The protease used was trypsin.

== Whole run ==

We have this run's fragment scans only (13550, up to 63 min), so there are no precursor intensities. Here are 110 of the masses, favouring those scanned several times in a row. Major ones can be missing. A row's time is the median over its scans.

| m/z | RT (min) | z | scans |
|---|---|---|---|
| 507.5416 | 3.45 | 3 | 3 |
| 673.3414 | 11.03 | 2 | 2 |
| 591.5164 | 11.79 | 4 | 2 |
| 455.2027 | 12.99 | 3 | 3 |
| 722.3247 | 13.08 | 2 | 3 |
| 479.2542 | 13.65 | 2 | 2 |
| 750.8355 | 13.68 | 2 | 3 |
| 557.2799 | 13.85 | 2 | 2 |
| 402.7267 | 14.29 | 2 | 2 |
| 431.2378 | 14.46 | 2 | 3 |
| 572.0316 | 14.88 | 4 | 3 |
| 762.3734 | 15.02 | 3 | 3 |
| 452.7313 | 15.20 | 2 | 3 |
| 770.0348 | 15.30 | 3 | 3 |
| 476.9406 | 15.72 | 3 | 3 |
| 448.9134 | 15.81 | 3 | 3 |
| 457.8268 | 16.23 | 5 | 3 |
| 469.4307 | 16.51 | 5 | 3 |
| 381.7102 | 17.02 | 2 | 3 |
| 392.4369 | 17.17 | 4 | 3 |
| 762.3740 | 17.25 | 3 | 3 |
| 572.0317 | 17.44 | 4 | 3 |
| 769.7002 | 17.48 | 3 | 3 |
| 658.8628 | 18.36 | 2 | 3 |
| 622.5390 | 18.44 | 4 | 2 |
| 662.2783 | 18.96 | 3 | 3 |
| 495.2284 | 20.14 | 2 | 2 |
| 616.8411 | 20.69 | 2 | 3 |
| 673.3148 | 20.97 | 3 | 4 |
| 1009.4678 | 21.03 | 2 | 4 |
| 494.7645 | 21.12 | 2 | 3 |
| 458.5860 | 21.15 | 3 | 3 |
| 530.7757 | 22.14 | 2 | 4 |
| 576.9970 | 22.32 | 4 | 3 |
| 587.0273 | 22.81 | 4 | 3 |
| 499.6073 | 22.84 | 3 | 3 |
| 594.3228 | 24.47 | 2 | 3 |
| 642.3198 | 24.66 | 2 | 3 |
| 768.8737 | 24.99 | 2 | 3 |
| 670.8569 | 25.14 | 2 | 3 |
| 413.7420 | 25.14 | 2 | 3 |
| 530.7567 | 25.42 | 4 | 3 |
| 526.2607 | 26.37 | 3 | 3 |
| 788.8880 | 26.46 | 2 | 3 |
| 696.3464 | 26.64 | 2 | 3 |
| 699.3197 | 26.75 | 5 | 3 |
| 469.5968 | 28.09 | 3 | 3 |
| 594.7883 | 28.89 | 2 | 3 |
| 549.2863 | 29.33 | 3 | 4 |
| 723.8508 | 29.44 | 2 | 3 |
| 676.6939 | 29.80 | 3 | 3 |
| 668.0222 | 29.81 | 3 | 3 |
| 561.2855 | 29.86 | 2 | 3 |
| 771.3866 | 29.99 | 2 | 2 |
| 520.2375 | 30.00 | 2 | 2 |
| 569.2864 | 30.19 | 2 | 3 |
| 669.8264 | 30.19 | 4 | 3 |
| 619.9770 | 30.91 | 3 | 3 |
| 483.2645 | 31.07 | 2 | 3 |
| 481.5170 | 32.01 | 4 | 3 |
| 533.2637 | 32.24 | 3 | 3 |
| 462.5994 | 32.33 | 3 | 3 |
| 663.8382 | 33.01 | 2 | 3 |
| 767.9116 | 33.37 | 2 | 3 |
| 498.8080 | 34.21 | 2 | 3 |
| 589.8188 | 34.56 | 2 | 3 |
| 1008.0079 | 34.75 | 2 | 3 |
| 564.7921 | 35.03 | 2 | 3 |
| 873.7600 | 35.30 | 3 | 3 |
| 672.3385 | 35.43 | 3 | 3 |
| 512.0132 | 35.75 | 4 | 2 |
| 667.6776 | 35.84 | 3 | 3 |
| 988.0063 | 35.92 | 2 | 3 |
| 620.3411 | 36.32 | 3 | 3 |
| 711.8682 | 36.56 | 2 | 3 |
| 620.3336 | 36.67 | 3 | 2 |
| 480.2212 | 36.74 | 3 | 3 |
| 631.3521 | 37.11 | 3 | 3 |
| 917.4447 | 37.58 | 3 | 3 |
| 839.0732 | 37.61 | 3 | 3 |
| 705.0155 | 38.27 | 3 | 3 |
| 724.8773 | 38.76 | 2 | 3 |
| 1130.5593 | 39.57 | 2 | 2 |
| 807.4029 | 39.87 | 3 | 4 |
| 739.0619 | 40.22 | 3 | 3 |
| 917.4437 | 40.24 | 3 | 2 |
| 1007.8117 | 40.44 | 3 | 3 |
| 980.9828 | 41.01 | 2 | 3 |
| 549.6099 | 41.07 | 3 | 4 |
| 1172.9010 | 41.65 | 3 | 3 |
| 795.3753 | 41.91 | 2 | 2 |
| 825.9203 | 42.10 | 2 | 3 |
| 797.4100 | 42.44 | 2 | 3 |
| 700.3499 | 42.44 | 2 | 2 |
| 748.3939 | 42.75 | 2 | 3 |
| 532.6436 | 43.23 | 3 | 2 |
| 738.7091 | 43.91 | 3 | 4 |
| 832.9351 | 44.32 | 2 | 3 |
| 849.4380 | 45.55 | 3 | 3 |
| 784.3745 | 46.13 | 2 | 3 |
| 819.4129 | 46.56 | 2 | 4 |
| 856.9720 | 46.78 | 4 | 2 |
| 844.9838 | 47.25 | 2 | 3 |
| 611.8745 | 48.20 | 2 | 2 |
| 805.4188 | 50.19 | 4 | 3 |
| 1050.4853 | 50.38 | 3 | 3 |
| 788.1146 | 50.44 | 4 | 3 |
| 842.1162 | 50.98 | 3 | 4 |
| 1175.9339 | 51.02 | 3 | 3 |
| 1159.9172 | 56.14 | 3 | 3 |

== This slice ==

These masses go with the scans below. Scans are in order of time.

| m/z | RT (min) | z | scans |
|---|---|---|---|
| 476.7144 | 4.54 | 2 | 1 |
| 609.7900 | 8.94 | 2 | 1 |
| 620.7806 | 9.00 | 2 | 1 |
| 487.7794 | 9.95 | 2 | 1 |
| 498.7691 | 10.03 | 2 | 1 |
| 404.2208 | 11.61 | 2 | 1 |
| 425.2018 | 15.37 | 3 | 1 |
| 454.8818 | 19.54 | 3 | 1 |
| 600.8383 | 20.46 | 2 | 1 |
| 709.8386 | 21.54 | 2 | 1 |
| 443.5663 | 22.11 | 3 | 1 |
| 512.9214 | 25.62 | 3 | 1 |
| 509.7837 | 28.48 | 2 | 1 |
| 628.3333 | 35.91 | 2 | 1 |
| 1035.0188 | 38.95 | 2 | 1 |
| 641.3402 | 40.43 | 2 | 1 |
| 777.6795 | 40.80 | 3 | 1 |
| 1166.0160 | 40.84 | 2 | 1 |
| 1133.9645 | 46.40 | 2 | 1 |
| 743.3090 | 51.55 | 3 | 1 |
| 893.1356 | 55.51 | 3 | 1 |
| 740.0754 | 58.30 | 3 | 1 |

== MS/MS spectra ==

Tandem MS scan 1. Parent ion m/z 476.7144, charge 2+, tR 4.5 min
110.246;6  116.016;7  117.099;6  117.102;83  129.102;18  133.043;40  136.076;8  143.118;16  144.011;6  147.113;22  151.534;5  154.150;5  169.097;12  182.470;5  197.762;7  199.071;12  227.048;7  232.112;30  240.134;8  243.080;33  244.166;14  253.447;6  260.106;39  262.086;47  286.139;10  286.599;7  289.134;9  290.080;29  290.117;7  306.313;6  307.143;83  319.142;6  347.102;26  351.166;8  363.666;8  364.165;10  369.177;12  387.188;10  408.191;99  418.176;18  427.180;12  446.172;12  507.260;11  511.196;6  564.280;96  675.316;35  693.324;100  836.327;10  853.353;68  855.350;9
Possible identities:
#1 VC[Carbamidomethyl]EGVTC[Carbamidomethyl]K: very high, 99%
Identified fragments: 147.113 = y1, 307.143 = y2, 408.191 = y3, 507.260 = y4, 564.280 = y5, 693.324 = y6, 853.353 = y7, 427.180 = y7++, 260.106 = b2, 446.172 = b4, 129.102 = y1-H2O, 289.134 = y2-H2O, 290.117 = y2-NH3, 675.316 = y6-H2O, 836.327 = y7-NH3, 418.176 = y7-H2O++, 232.112 = a2, 262.086 = internal-TC[Carbamidomethyl], 286.139 = internal-EGV, 290.080 = internal-C[Carbamidomethyl]E, 347.102 = internal-C[Carbamidomethyl]EG, 387.188 = internal-EGVT, 133.043 = imm. C(cam)

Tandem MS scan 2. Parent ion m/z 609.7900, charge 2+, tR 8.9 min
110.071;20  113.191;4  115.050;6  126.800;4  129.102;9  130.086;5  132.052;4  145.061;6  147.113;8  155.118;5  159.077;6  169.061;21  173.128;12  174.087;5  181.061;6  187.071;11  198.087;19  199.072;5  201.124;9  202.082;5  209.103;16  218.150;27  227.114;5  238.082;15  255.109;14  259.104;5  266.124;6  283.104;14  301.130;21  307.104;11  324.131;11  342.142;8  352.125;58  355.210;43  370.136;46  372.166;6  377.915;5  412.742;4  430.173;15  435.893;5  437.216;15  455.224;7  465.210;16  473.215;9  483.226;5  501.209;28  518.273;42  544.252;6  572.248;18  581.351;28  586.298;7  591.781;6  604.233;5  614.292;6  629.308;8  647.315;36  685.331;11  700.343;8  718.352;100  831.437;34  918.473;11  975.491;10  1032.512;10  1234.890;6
Possible identities:
#1 EGGGSLAEYHAK: very high, 99%
Identified fragments: 147.113 = y1, 218.150 = y2, 355.210 = y3, 518.273 = y4, 647.315 = y5, 718.352 = y6, 831.437 = y7, 918.473 = y8, 975.491 = y9, 1032.512 = y10, 187.071 = b2, 129.102 = y1-H2O, 130.086 = y1-NH3, 201.124 = y2-NH3, 629.308 = y5-H2O, 700.343 = y6-H2O, 169.061 = b2-H2O, 283.104 = b4-H2O, 370.136 = b5-H2O, 483.226 = b6-H2O, 159.077 = a2, 115.050 = internal-GG, 145.061 = internal-GS, 202.082 = internal-GGS, 209.103 = internal-HA, 259.104 = internal-GGGS, 301.130 = internal-YH, 372.166 = internal-YHA, 430.173 = internal-EYH, 501.209 = internal-AEYH, 110.071 = imm. H

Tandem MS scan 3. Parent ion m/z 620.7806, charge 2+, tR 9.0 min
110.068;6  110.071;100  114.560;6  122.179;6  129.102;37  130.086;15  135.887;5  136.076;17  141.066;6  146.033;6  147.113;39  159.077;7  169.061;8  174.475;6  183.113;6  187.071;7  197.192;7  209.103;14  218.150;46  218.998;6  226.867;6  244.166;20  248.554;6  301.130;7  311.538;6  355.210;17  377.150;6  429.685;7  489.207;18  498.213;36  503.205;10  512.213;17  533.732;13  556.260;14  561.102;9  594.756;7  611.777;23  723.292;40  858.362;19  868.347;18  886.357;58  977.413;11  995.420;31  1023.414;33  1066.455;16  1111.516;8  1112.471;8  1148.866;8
Against scan 2, the neutral mass is about 21.98 Da heavier. Shared peaks include scan 2's b2, y1, y2 and y3.
Possible identities:
#1 EGGGSLAEYHAK with a sodium ion in place of a proton (+21.982 Da); the site is not settled: high, 90%
Identified fragments: 147.113 = y1, 218.150 = y2, 355.210 = y3, 1111.516 = y11, 556.260 = y11++, 187.071 = b2, 723.292 = b8, 886.357 = b9, 1023.414 = b10, 512.213 = b10++, 129.102 = y1-H2O, 130.086 = y1-NH3, 169.061 = b2-H2O, 868.347 = b9-H2O, 503.205 = b10-H2O++, 159.077 = a2, 858.362 = a9, 995.420 = a10, 611.777 = prec-H2O++, 209.103 = internal-HA, 301.130 = internal-YH, 110.071 = imm. H, 136.076 = imm. Y

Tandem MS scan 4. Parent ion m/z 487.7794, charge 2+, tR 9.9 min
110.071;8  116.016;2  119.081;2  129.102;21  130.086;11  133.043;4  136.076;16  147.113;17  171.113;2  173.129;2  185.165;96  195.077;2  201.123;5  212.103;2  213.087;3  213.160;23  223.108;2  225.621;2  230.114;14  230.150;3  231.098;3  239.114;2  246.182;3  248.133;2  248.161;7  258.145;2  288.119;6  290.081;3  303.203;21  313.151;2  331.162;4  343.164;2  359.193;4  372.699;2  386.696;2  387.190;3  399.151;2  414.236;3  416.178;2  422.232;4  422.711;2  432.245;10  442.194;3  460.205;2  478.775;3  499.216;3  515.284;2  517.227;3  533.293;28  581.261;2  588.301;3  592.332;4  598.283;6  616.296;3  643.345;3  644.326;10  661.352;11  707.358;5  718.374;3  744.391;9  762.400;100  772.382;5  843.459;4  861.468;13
Possible identities:
#1 LVTQTEGVK: very high, 99%
Identified fragments: 147.113 = y1, 246.182 = y2, 303.203 = y3, 432.245 = y4, 533.293 = y5, 661.352 = y6, 762.400 = y7, 861.468 = y8, 213.160 = b2, 129.102 = y1-H2O, 130.086 = y1-NH3, 414.236 = y4-H2O, 515.284 = y5-H2O, 258.145 = y5-H2O++, 643.345 = y6-H2O, 644.326 = y6-NH3, 744.391 = y7-H2O, 372.699 = y7-H2O++, 843.459 = y8-H2O, 422.232 = y8-H2O++, 185.165 = a2, 478.775 = prec-H2O++, 173.129 = internal-VT-CO, 201.123 = internal-VT, 212.103 = internal-TQ-H2O, 213.087 = internal-TE-H2O, 230.114 = internal-TQ, 231.098 = internal-TE, 288.119 = internal-TEG, 313.151 = internal-TQT-H2O, 331.162 = internal-TQT, 387.190 = internal-TEGV, 416.178 = internal-QTEG, 460.205 = internal-TQTE

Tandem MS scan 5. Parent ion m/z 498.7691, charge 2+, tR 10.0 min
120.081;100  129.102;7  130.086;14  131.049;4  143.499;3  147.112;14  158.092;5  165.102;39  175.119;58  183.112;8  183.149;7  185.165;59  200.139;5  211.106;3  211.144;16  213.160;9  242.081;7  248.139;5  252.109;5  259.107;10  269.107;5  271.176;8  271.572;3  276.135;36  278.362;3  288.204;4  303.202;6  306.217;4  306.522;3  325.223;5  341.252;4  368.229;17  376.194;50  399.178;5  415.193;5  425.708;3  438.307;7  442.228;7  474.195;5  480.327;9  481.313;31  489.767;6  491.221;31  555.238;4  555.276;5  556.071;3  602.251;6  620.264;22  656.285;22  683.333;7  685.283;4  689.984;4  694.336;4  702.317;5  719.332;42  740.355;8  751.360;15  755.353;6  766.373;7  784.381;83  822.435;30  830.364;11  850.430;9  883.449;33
Against scan 4, the neutral mass is about 21.98 Da heavier. Shared peaks include that scan's b2, y1 and y3. Shifted by that mass: scan 4's y5 to 555.276, y6 to 683.333, y7 to 784.381, y8 to 883.449.
Possible identities:
#1 LVTQTEGVK and a sodium ion in place of a proton (+21.982 Da), position not fixed by the fragments: high, 90%
Identified fragments: 147.112 = y1, 303.202 = y3, 555.276 = y5, 683.333 = y6, 784.381 = y7, 883.449 = y8, 442.228 = y8++, 213.160 = b2, 694.336 = b6, 751.360 = b7, 850.430 = b8, 129.102 = y1-H2O, 130.086 = y1-NH3, 766.373 = y7-H2O, 185.165 = a2, 822.435 = a8, 489.767 = prec-H2O++

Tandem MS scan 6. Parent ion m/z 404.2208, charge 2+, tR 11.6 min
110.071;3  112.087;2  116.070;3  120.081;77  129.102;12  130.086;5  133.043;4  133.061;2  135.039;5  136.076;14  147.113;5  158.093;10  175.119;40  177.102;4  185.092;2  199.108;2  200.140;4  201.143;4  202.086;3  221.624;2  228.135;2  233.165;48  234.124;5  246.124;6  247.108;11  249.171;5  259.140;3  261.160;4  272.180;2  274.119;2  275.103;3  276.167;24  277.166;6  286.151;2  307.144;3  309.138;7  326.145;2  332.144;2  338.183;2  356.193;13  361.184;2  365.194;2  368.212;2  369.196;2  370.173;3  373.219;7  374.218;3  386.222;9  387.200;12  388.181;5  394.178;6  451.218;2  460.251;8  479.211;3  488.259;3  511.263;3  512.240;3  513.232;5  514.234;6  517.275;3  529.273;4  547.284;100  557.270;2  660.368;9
Possible identities:
#1 FISSPTR: very high, 99%
Identified fragments: 175.119 = y1, 276.167 = y2, 373.219 = y3, 460.251 = y4, 547.284 = y5, 660.368 = y6, 261.160 = b2, 158.093 = y1-NH3, 259.140 = y2-NH3, 356.193 = y3-NH3, 221.624 = y4-H2O++, 529.273 = y5-H2O, 233.165 = a2, 185.092 = internal-SP, 199.108 = internal-PT, 112.087 = imm. R-NH3, 120.081 = imm. F

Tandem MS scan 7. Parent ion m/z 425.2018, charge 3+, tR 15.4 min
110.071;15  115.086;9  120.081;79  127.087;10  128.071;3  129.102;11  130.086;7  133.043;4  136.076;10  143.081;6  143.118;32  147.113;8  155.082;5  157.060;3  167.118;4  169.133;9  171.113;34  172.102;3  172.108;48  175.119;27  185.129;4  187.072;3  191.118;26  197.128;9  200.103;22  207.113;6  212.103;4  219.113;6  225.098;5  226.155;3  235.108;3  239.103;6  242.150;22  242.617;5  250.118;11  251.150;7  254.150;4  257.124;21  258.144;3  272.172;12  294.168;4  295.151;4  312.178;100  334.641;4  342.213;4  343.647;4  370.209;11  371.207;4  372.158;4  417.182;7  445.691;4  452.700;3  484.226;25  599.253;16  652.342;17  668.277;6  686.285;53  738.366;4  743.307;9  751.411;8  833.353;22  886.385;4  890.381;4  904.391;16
Possible identities:
#1 [Carbamidomethyl]-AAGLAFSDGDHR: moderate, 70%
Identified fragments: 175.119 = y1, 312.178 = y2, 484.226 = y4, 242.617 = y4++, 599.253 = y5, 686.285 = y6, 343.647 = y6++, 833.353 = y7, 417.182 = y7++, 904.391 = y8, 452.700 = y8++, 200.103 = b2, 257.124 = b3, 370.209 = b4, 294.168 = y2-H2O, 295.151 = y2-NH3, 668.277 = y6-H2O, 334.641 = y6-H2O++, 886.385 = y8-H2O, 172.108 = a2, 342.213 = a4, 143.118 = internal-GL-CO, 171.113 = internal-GL, 185.129 = internal-LA, 191.118 = internal-AF-CO, 207.113 = internal-FS-CO, 219.113 = internal-AF, 235.108 = internal-FS, 242.150 = internal-AGL, 110.071 = imm. H, 120.081 = imm. F

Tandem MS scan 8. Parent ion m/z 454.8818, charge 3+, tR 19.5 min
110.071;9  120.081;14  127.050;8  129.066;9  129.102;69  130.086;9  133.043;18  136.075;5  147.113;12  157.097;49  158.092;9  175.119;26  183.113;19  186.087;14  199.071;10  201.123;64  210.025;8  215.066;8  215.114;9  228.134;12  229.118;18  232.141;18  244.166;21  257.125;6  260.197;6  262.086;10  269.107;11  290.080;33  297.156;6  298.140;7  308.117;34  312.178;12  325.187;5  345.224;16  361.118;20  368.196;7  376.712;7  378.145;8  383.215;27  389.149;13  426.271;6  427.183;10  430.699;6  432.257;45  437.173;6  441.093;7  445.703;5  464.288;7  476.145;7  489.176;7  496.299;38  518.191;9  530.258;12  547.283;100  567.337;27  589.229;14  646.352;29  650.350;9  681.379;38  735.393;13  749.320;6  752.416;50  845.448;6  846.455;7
Possible identities:
#1 DIC[Carbamidomethyl]EAQVN[Deamidated]SLGR: very high, 99%
Identified fragments: 175.119 = y1, 232.141 = y2, 345.224 = y3, 432.257 = y4, 547.283 = y5, 646.352 = y6, 845.448 = y8, 229.118 = b2, 389.149 = b3, 518.191 = b4, 589.229 = b5, 158.092 = y1-NH3, 215.114 = y2-NH3, 530.258 = y5-NH3, 201.123 = a2, 361.118 = internal-C[Carbamidomethyl]EA, 489.176 = internal-C[Carbamidomethyl]EAQ, 133.043 = imm. C(cam)

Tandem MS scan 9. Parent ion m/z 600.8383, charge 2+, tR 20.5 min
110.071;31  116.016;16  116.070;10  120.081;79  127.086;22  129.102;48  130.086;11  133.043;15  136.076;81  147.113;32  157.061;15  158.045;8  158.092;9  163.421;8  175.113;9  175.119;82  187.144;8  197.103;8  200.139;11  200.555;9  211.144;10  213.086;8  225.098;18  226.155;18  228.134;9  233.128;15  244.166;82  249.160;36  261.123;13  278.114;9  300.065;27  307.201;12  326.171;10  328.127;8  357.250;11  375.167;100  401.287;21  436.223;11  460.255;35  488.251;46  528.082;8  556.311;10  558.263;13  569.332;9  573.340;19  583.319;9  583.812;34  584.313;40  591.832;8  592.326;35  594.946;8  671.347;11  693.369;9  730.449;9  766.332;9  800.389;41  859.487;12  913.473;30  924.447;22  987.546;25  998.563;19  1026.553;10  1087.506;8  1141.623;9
Possible identities:
#1 [Carbamidomethyl]-RQESLELIR: moderate, 65%
Identified fragments: 175.119 = y1, 401.287 = y3, 730.449 = y6, 859.487 = y7, 987.546 = y8, 558.263 = b4, 671.347 = b5, 800.389 = b6, 913.473 = b7, 1026.553 = b8, 158.092 = y1-NH3, 998.563 = a8, 591.832 = prec-H2O++, 592.326 = prec-NH3++

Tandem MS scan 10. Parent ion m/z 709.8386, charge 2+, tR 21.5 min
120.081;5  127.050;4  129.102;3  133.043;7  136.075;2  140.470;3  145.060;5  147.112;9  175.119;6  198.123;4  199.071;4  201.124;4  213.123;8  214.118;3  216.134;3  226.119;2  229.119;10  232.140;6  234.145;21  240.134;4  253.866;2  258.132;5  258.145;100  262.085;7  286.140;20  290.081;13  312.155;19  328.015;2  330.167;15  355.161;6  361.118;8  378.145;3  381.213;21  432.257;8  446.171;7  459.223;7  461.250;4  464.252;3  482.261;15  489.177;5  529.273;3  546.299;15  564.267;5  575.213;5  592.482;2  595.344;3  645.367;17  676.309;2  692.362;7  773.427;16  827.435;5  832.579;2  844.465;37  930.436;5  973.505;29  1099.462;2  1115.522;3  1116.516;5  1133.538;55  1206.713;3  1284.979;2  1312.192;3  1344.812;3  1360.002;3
Possible identities:
#1 [Carbamidomethyl]-DIC[Carbamidomethyl]EAQVNSLGR: very low, 35%
#2 D[Carbamidomethyl]IC[Carbamidomethyl]EAQVNSLGR: very low, 35%
The peaks do not settle the modification site.
Identified fragments, taking the likeliest candidate: 175.119 = y1, 232.140 = y2, 432.257 = y4, 546.299 = y5, 645.367 = y6, 773.427 = y7, 844.465 = y8, 973.505 = y9, 1133.538 = y10, 286.140 = b2, 446.171 = b3, 575.213 = b4, 529.273 = y5-NH3, 827.435 = y8-NH3, 1115.522 = y10-H2O, 1116.516 = y10-NH3, 145.060 = a1, 258.145 = a2, 201.124 = internal-SL, 214.118 = internal-VN, 262.085 = internal-C[Carbamidomethyl]E-CO, 290.081 = internal-C[Carbamidomethyl]E, 361.118 = internal-C[Carbamidomethyl]EA, 489.177 = internal-C[Carbamidomethyl]EAQ, 133.043 = imm. C(cam)

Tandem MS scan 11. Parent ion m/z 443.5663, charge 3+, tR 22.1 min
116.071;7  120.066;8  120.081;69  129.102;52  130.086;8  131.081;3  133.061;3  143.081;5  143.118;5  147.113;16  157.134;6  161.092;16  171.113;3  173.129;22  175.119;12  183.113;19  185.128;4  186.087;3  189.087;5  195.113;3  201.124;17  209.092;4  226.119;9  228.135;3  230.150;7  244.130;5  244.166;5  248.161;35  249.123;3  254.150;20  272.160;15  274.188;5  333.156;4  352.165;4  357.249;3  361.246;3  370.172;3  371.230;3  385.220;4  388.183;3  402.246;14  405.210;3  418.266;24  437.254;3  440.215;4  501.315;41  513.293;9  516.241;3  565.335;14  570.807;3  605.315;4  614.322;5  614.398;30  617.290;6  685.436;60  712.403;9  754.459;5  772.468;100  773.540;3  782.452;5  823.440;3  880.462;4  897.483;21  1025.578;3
Possible identities:
#1 TSDKGQFFGITK: very high, 99%
Identified fragments: 147.113 = y1, 248.161 = y2, 361.246 = y3, 418.266 = y4, 565.335 = y5, 712.403 = y6, 897.483 = y8, 1025.578 = y9, 513.293 = y9++, 570.807 = y10++, 614.322 = y11++, 189.087 = b2, 617.290 = b6, 129.102 = y1-H2O, 130.086 = y1-NH3, 230.150 = y2-H2O, 116.071 = y2-NH3++, 201.124 = y4-NH3++, 823.440 = y7-NH3, 880.462 = y8-NH3, 605.315 = y11-H2O++, 161.092 = a2, 254.150 = internal-GIT-H2O, 272.160 = internal-GIT, 333.156 = internal-GQF, 352.165 = internal-FFG, 388.183 = internal-SDKG, 120.081 = imm. F

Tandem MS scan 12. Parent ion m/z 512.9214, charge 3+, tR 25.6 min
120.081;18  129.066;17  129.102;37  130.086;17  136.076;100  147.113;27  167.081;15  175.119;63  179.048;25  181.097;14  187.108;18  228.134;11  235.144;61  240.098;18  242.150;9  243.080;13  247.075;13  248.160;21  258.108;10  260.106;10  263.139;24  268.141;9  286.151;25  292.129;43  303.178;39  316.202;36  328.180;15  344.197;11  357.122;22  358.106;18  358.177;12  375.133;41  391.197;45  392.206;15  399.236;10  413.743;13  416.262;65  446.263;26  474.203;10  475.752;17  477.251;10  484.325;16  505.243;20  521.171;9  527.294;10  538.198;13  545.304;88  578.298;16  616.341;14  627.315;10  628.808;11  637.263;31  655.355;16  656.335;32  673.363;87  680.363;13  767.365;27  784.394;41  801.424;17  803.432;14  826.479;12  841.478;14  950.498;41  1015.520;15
Possible identities:
#1 VYQMDVQQELQR: very high, 99%
Identified fragments: 175.119 = y1, 303.178 = y2, 416.262 = y3, 545.304 = y4, 673.363 = y5, 801.424 = y6, 1015.520 = y8, 263.139 = b2, 391.197 = b3, 637.263 = b5, 286.151 = y2-NH3, 399.236 = y3-NH3, 527.294 = y4-H2O, 655.355 = y5-H2O, 656.335 = y5-NH3, 328.180 = y5-H2O++, 784.394 = y6-NH3, 392.206 = y6-H2O++, 628.808 = y10-H2O++, 235.144 = a2, 228.134 = internal-VQ, 240.098 = internal-QE-H2O, 242.150 = internal-LQ, 247.075 = internal-MD, 258.108 = internal-QE, 260.106 = internal-QM, 292.129 = internal-YQ, 375.133 = internal-QMD, 474.203 = internal-QMDV, 538.198 = internal-YQMD, 136.076 = imm. Y

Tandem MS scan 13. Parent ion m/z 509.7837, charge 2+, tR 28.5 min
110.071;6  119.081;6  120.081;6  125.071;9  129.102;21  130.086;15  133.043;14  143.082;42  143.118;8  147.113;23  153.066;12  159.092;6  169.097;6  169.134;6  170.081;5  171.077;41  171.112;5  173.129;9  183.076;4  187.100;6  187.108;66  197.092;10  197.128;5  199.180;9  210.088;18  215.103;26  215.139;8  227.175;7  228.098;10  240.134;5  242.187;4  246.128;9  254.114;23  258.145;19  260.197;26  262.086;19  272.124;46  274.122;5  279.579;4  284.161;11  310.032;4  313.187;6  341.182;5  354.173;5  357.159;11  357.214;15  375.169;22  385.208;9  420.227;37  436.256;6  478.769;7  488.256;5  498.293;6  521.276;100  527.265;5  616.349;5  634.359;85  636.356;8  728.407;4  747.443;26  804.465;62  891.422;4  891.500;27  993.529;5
Possible identities:
#1 [Delta:H(2)C(2)]-TSGLITC[Carbamidomethyl]LK: high, 90%
Identified fragments: 147.113 = y1, 260.197 = y2, 420.227 = y3, 521.276 = y4, 634.359 = y5, 747.443 = y6, 804.465 = y7, 891.500 = y8, 215.103 = b2, 272.124 = b3, 385.208 = b4, 498.293 = b5, 129.102 = y1-H2O, 130.086 = y1-NH3, 242.187 = y2-H2O, 616.349 = y5-H2O, 197.092 = b2-H2O, 254.114 = b3-H2O, 187.108 = a2, 357.214 = a4, 143.118 = internal-GL-CO, 171.112 = internal-GL, 197.128 = internal-IT-H2O, 199.180 = internal-LI-CO, 215.139 = internal-IT, 227.175 = internal-LI, 240.134 = internal-SGL-H2O, 246.128 = internal-C[Carbamidomethyl]L-CO, 258.145 = internal-SGL, 262.086 = internal-TC[Carbamidomethyl], 274.122 = internal-C[Carbamidomethyl]L, 357.159 = internal-ITC[Carbamidomethyl]-H2O, 375.169 = internal-ITC[Carbamidomethyl], 488.256 = internal-LITC[Carbamidomethyl], 133.043 = imm. C(cam)

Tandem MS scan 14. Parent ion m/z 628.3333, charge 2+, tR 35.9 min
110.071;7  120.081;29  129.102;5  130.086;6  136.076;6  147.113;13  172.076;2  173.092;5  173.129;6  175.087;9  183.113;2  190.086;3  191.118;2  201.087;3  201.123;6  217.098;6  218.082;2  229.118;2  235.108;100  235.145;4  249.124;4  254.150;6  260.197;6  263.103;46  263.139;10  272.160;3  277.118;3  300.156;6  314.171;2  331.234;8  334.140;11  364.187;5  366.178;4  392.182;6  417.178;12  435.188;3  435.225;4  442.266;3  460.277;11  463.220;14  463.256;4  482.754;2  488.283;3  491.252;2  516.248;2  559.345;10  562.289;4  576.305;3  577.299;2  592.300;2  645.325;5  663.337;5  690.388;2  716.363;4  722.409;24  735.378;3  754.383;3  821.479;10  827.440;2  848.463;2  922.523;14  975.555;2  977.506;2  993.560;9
Possible identities:
#1 DFATVYVEAIK: very high, 99%
Identified fragments: 147.113 = y1, 260.197 = y2, 331.234 = y3, 460.277 = y4, 559.345 = y5, 722.409 = y6, 821.479 = y7, 922.523 = y8, 993.560 = y9, 263.103 = b2, 334.140 = b3, 435.188 = b4, 129.102 = y1-H2O, 130.086 = y1-NH3, 442.266 = y4-H2O, 975.555 = y9-H2O, 488.283 = y9-H2O++, 417.178 = b4-H2O, 516.248 = b5-H2O, 235.108 = a2, 173.092 = internal-AT, 173.129 = internal-TV-CO, 183.113 = internal-TV-H2O, 201.087 = internal-EA, 201.123 = internal-TV, 229.118 = internal-VE, 235.145 = internal-VY-CO, 254.150 = internal-ATV-H2O, 263.139 = internal-VY, 272.160 = internal-ATV, 300.156 = internal-VEA, 314.171 = internal-EAI, 364.187 = internal-TVY, 392.182 = internal-YVE, 435.225 = internal-ATVY, 463.220 = internal-YVEA, 463.256 = internal-TVYV, 491.252 = internal-VYVE, 120.081 = imm. F, 136.076 = imm. Y

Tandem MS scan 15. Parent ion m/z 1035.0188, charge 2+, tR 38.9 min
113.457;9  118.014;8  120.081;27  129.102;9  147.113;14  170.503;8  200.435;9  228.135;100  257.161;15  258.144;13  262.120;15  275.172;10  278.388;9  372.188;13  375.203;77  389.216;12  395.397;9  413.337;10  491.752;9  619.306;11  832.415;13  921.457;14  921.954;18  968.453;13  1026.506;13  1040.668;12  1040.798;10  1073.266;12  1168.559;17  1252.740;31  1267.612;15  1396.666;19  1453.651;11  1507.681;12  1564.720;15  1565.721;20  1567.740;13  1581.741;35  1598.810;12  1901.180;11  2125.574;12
Possible identities: no reliable match

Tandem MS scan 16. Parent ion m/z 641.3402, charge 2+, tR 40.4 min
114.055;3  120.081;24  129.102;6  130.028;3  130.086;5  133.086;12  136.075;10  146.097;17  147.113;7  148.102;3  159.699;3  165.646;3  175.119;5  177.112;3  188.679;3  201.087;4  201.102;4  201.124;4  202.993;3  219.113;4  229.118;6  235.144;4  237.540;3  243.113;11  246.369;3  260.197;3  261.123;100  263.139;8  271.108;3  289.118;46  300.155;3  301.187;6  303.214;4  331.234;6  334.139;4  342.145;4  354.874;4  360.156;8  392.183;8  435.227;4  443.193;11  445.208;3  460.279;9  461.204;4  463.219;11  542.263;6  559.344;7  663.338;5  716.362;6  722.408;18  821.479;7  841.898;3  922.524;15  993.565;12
Relative to scan 14, the neutral mass is about 26.01 Da heavier. Recurring here: scan 14's y2, y3, y4, y5, y6, y7, y8 and y9. Moved by the same mass: that scan's b2 to 289.118, b3 to 360.156, b4 to 461.204.
Possible identities:
#1 [Delta:H(2)C(2)]-DFATVYVEAIK: moderate, 70%
Identified fragments: 147.113 = y1, 260.197 = y2, 331.234 = y3, 460.279 = y4, 559.344 = y5, 722.408 = y6, 821.479 = y7, 922.524 = y8, 993.565 = y9, 289.118 = b2, 360.156 = b3, 461.204 = b4, 129.102 = y1-H2O, 130.086 = y1-NH3, 271.108 = b2-H2O, 342.145 = b3-H2O, 443.193 = b4-H2O, 542.263 = b5-H2O, 114.055 = a1, 261.123 = a2, 201.087 = internal-EA, 201.124 = internal-TV, 219.113 = internal-FA, 229.118 = internal-VE, 235.144 = internal-VY-CO, 263.139 = internal-VY, 300.155 = internal-VEA, 392.183 = internal-YVE, 435.227 = internal-ATVY, 463.219 = internal-YVEA, 120.081 = imm. F, 136.075 = imm. Y

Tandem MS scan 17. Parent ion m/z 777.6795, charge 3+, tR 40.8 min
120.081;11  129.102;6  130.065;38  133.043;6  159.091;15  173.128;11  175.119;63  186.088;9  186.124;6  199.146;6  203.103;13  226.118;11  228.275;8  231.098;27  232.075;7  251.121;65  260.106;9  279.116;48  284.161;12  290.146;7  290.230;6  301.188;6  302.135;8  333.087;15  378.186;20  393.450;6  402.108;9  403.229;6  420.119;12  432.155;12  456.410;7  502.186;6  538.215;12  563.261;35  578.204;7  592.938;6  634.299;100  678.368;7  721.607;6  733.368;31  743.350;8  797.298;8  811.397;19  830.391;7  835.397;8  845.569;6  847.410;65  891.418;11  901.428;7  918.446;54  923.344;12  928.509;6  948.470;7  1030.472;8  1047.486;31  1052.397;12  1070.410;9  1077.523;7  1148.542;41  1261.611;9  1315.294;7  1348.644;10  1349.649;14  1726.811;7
Possible identities:
#1 MFVC[Carbamidomethyl]GDSWSITEANVAC[Carbamidomethyl]IDR: very high, 99%
Identified fragments: 175.119 = y1, 290.146 = y2, 403.229 = y3, 563.261 = y4, 634.299 = y5, 733.368 = y6, 847.410 = y7, 918.446 = y8, 1047.486 = y9, 1148.542 = y10, 1261.611 = y11, 1348.644 = y12, 279.116 = b2, 378.186 = b3, 538.215 = b4, 797.298 = b7, 1070.410 = b9, 830.391 = y7-NH3, 901.428 = y8-NH3, 1030.472 = y9-NH3, 1052.397 = b9-H2O, 251.121 = a2, 186.088 = internal-AN, 203.103 = internal-TE-CO, 231.098 = internal-TE, 232.075 = internal-AC[Carbamidomethyl], 260.106 = internal-VC[Carbamidomethyl], 302.135 = internal-TEA, 333.087 = internal-C[Carbamidomethyl]GD, 420.119 = internal-C[Carbamidomethyl]GDS, 432.155 = internal-VC[Carbamidomethyl]GD, 120.081 = imm. F, 133.043 = imm. C(cam), 159.091 = imm. W, 1349.649 = y12 isotope

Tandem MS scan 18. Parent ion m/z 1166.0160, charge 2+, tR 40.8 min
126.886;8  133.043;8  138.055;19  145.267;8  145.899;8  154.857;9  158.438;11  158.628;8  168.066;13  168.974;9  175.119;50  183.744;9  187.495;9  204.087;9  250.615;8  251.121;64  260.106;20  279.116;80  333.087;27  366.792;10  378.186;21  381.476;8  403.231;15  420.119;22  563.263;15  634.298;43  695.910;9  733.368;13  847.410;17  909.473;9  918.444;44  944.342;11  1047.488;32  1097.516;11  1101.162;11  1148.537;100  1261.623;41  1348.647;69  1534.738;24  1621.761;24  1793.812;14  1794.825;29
Same neutral mass as scan 17, at another charge and at about the same time. Recurring here: scan 17's y5, y6, y7, y8, y9, y10, y11 and y12.
Possible identities:
#1 MFVC[Carbamidomethyl]GDSWSITEANVAC[Carbamidomethyl]IDR: very high, 99%
Identified fragments: 175.119 = y1, 403.231 = y3, 563.263 = y4, 634.298 = y5, 733.368 = y6, 847.410 = y7, 918.444 = y8, 1047.488 = y9, 1148.537 = y10, 1261.623 = y11, 1348.647 = y12, 1534.738 = y13, 1621.761 = y14, 1793.812 = y16, 279.116 = b2, 378.186 = b3, 251.121 = a2, 260.106 = internal-VC[Carbamidomethyl], 333.087 = internal-C[Carbamidomethyl]GD, 420.119 = internal-C[Carbamidomethyl]GDS, 133.043 = imm. C(cam), 1794.825 = y16 isotope

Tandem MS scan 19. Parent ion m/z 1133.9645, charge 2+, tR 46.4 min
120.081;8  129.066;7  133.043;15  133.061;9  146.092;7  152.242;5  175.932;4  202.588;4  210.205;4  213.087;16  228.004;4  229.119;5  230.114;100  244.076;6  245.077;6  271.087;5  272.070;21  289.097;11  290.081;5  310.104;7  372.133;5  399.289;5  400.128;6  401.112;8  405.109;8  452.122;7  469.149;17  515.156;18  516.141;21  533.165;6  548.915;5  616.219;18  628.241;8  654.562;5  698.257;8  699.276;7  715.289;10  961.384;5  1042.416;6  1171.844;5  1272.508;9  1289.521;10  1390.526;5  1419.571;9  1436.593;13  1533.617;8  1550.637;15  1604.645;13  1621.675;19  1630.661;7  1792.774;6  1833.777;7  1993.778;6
Possible identities: none found

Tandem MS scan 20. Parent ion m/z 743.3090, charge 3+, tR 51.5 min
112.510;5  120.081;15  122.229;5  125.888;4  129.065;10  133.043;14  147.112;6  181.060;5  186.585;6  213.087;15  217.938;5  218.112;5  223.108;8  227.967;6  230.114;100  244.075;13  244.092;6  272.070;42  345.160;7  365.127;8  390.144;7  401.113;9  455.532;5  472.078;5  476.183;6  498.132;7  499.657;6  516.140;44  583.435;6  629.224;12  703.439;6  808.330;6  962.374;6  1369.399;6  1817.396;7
Possible identities:
#1 [Gln->pyro-Glu]-QC[Carbamidomethyl]EDLANFTENMVVFGC[Carbamidomethyl]PN: high, 90%
Identified fragments: 230.114 = y2, 390.144 = y3, 272.070 = b2, 401.113 = b3, 516.140 = b4, 629.224 = b5, 213.087 = y2-NH3, 498.132 = b4-H2O, 244.075 = a2, 244.092 = internal-EN, 345.160 = internal-NMV, 365.127 = internal-FGC[Carbamidomethyl], 476.183 = internal-TENM, 120.081 = imm. F, 133.043 = imm. C(cam)

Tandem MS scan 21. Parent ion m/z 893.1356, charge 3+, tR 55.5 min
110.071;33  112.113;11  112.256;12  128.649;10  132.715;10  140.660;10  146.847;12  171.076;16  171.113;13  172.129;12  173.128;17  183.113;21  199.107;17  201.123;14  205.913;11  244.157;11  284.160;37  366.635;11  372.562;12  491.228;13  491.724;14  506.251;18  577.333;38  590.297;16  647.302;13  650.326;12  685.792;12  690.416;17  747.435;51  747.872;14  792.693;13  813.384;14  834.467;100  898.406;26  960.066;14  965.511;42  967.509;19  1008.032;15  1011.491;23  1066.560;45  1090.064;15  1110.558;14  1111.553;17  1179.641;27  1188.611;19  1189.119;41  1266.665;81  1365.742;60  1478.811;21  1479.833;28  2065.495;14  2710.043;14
Possible identities:
#1 LSTPTYGDLNHLVSLTMSGITTSLR: very high, 99%
Identified fragments: 577.333 = y5, 690.416 = y6, 747.435 = y7, 834.467 = y8, 965.511 = y9, 1066.560 = y10, 1179.641 = y11, 1266.665 = y12, 1365.742 = y13, 1478.811 = y14, 1008.032 = y19++, 1188.611 = y22++, 201.123 = b2, 183.113 = b2-H2O, 284.160 = b3-H2O, 173.128 = a2, 171.113 = internal-GI, 199.107 = internal-TP, 647.302 = internal-PTYGDL, 110.071 = imm. H, 1189.119 = y22++ isotope

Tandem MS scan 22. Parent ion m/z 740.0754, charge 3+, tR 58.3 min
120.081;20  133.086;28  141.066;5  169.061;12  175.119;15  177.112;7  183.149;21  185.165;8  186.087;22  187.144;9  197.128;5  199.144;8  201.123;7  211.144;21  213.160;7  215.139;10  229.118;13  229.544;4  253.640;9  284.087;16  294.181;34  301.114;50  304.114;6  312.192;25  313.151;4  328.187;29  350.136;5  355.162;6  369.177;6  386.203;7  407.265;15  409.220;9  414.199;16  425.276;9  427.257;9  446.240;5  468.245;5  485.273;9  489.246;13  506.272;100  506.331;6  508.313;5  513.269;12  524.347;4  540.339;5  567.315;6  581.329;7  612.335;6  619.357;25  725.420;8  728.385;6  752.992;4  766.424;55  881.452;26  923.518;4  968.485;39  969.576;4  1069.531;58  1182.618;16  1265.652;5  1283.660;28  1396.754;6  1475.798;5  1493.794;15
Possible identities:
#1 GQDLVVLPLTITSDFIPSFR: very high, 99%
Identified fragments: 175.119 = y1, 409.220 = y3, 506.272 = y4, 253.640 = y4++, 619.357 = y5, 766.424 = y6, 881.452 = y7, 968.485 = y8, 1069.531 = y9, 1182.618 = y10, 1283.660 = y11, 1396.754 = y12, 1493.794 = y13, 186.087 = b2, 301.114 = b3, 414.199 = b4, 513.269 = b5, 612.335 = b6, 725.420 = b7, 489.246 = y4-NH3, 1265.652 = y11-H2O, 1475.798 = y13-H2O, 169.061 = b2-NH3, 284.087 = b3-NH3, 386.203 = a4, 485.273 = a5, 183.149 = internal-LP-CO, 185.165 = internal-LV-CO, 187.144 = internal-LT-CO, 197.128 = internal-LT-H2O, 199.144 = internal-VV, 201.123 = internal-DL-CO, 211.144 = internal-LP, 213.160 = internal-LV, 215.139 = internal-LT, 229.118 = internal-DL, 294.181 = internal-PLT-H2O, 304.114 = internal-TSD, 312.192 = internal-PLT, 328.187 = internal-DLV, 350.136 = internal-SDF, 425.276 = internal-LPLT, 427.257 = internal-DLVV, 120.081 = imm. F

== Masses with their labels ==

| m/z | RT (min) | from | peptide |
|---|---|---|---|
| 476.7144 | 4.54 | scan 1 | VC[Carbamidomethyl]EGVTC[Carbamidomethyl]K |
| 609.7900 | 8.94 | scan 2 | EGGGSLAEYHAK |
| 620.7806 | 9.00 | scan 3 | EGGGSLAEYHAK with a sodium ion in place of a proton (+21.982 Da) (unlocalised) |
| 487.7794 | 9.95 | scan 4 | LVTQTEGVK |
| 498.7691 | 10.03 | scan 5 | LVTQTEGVK with a sodium ion in place of a proton (+21.982 Da) (unlocalised) |
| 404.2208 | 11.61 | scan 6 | FISSPTR |
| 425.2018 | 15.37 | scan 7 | [Carbamidomethyl]-AAGLAFSDGDHR (uncertain) |
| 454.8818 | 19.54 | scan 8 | DIC[Carbamidomethyl]EAQVN[Deamidated]SLGR |
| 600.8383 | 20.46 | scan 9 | [Carbamidomethyl]-RQESLELIR (uncertain) |
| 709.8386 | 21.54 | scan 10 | [Carbamidomethyl]-DIC[Carbamidomethyl]EAQVNSLGR (only a guess) |
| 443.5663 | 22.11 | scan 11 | TSDKGQFFGITK |
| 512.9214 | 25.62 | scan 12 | VYQMDVQQELQR |
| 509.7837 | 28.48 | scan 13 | [Delta:H(2)C(2)]-TSGLITC[Carbamidomethyl]LK |
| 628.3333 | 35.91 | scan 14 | DFATVYVEAIK |
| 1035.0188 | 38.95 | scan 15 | unassigned |
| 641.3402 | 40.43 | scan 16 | [Delta:H(2)C(2)]-DFATVYVEAIK (uncertain) |
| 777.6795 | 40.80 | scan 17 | MFVC[Carbamidomethyl]GDSWSITEANVAC[Carbamidomethyl]IDR |
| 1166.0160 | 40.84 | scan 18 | MFVC[Carbamidomethyl]GDSWSITEANVAC[Carbamidomethyl]IDR |
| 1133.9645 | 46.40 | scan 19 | unassigned |
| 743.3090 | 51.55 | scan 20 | [Gln->pyro-Glu]-QC[Carbamidomethyl]EDLANFTENMVVFGC[Carbamidomethyl]PN |
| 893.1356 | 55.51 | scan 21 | LSTPTYGDLNHLVSLTMSGITTSLR |
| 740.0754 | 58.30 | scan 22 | GQDLVVLPLTITSDFIPSFR |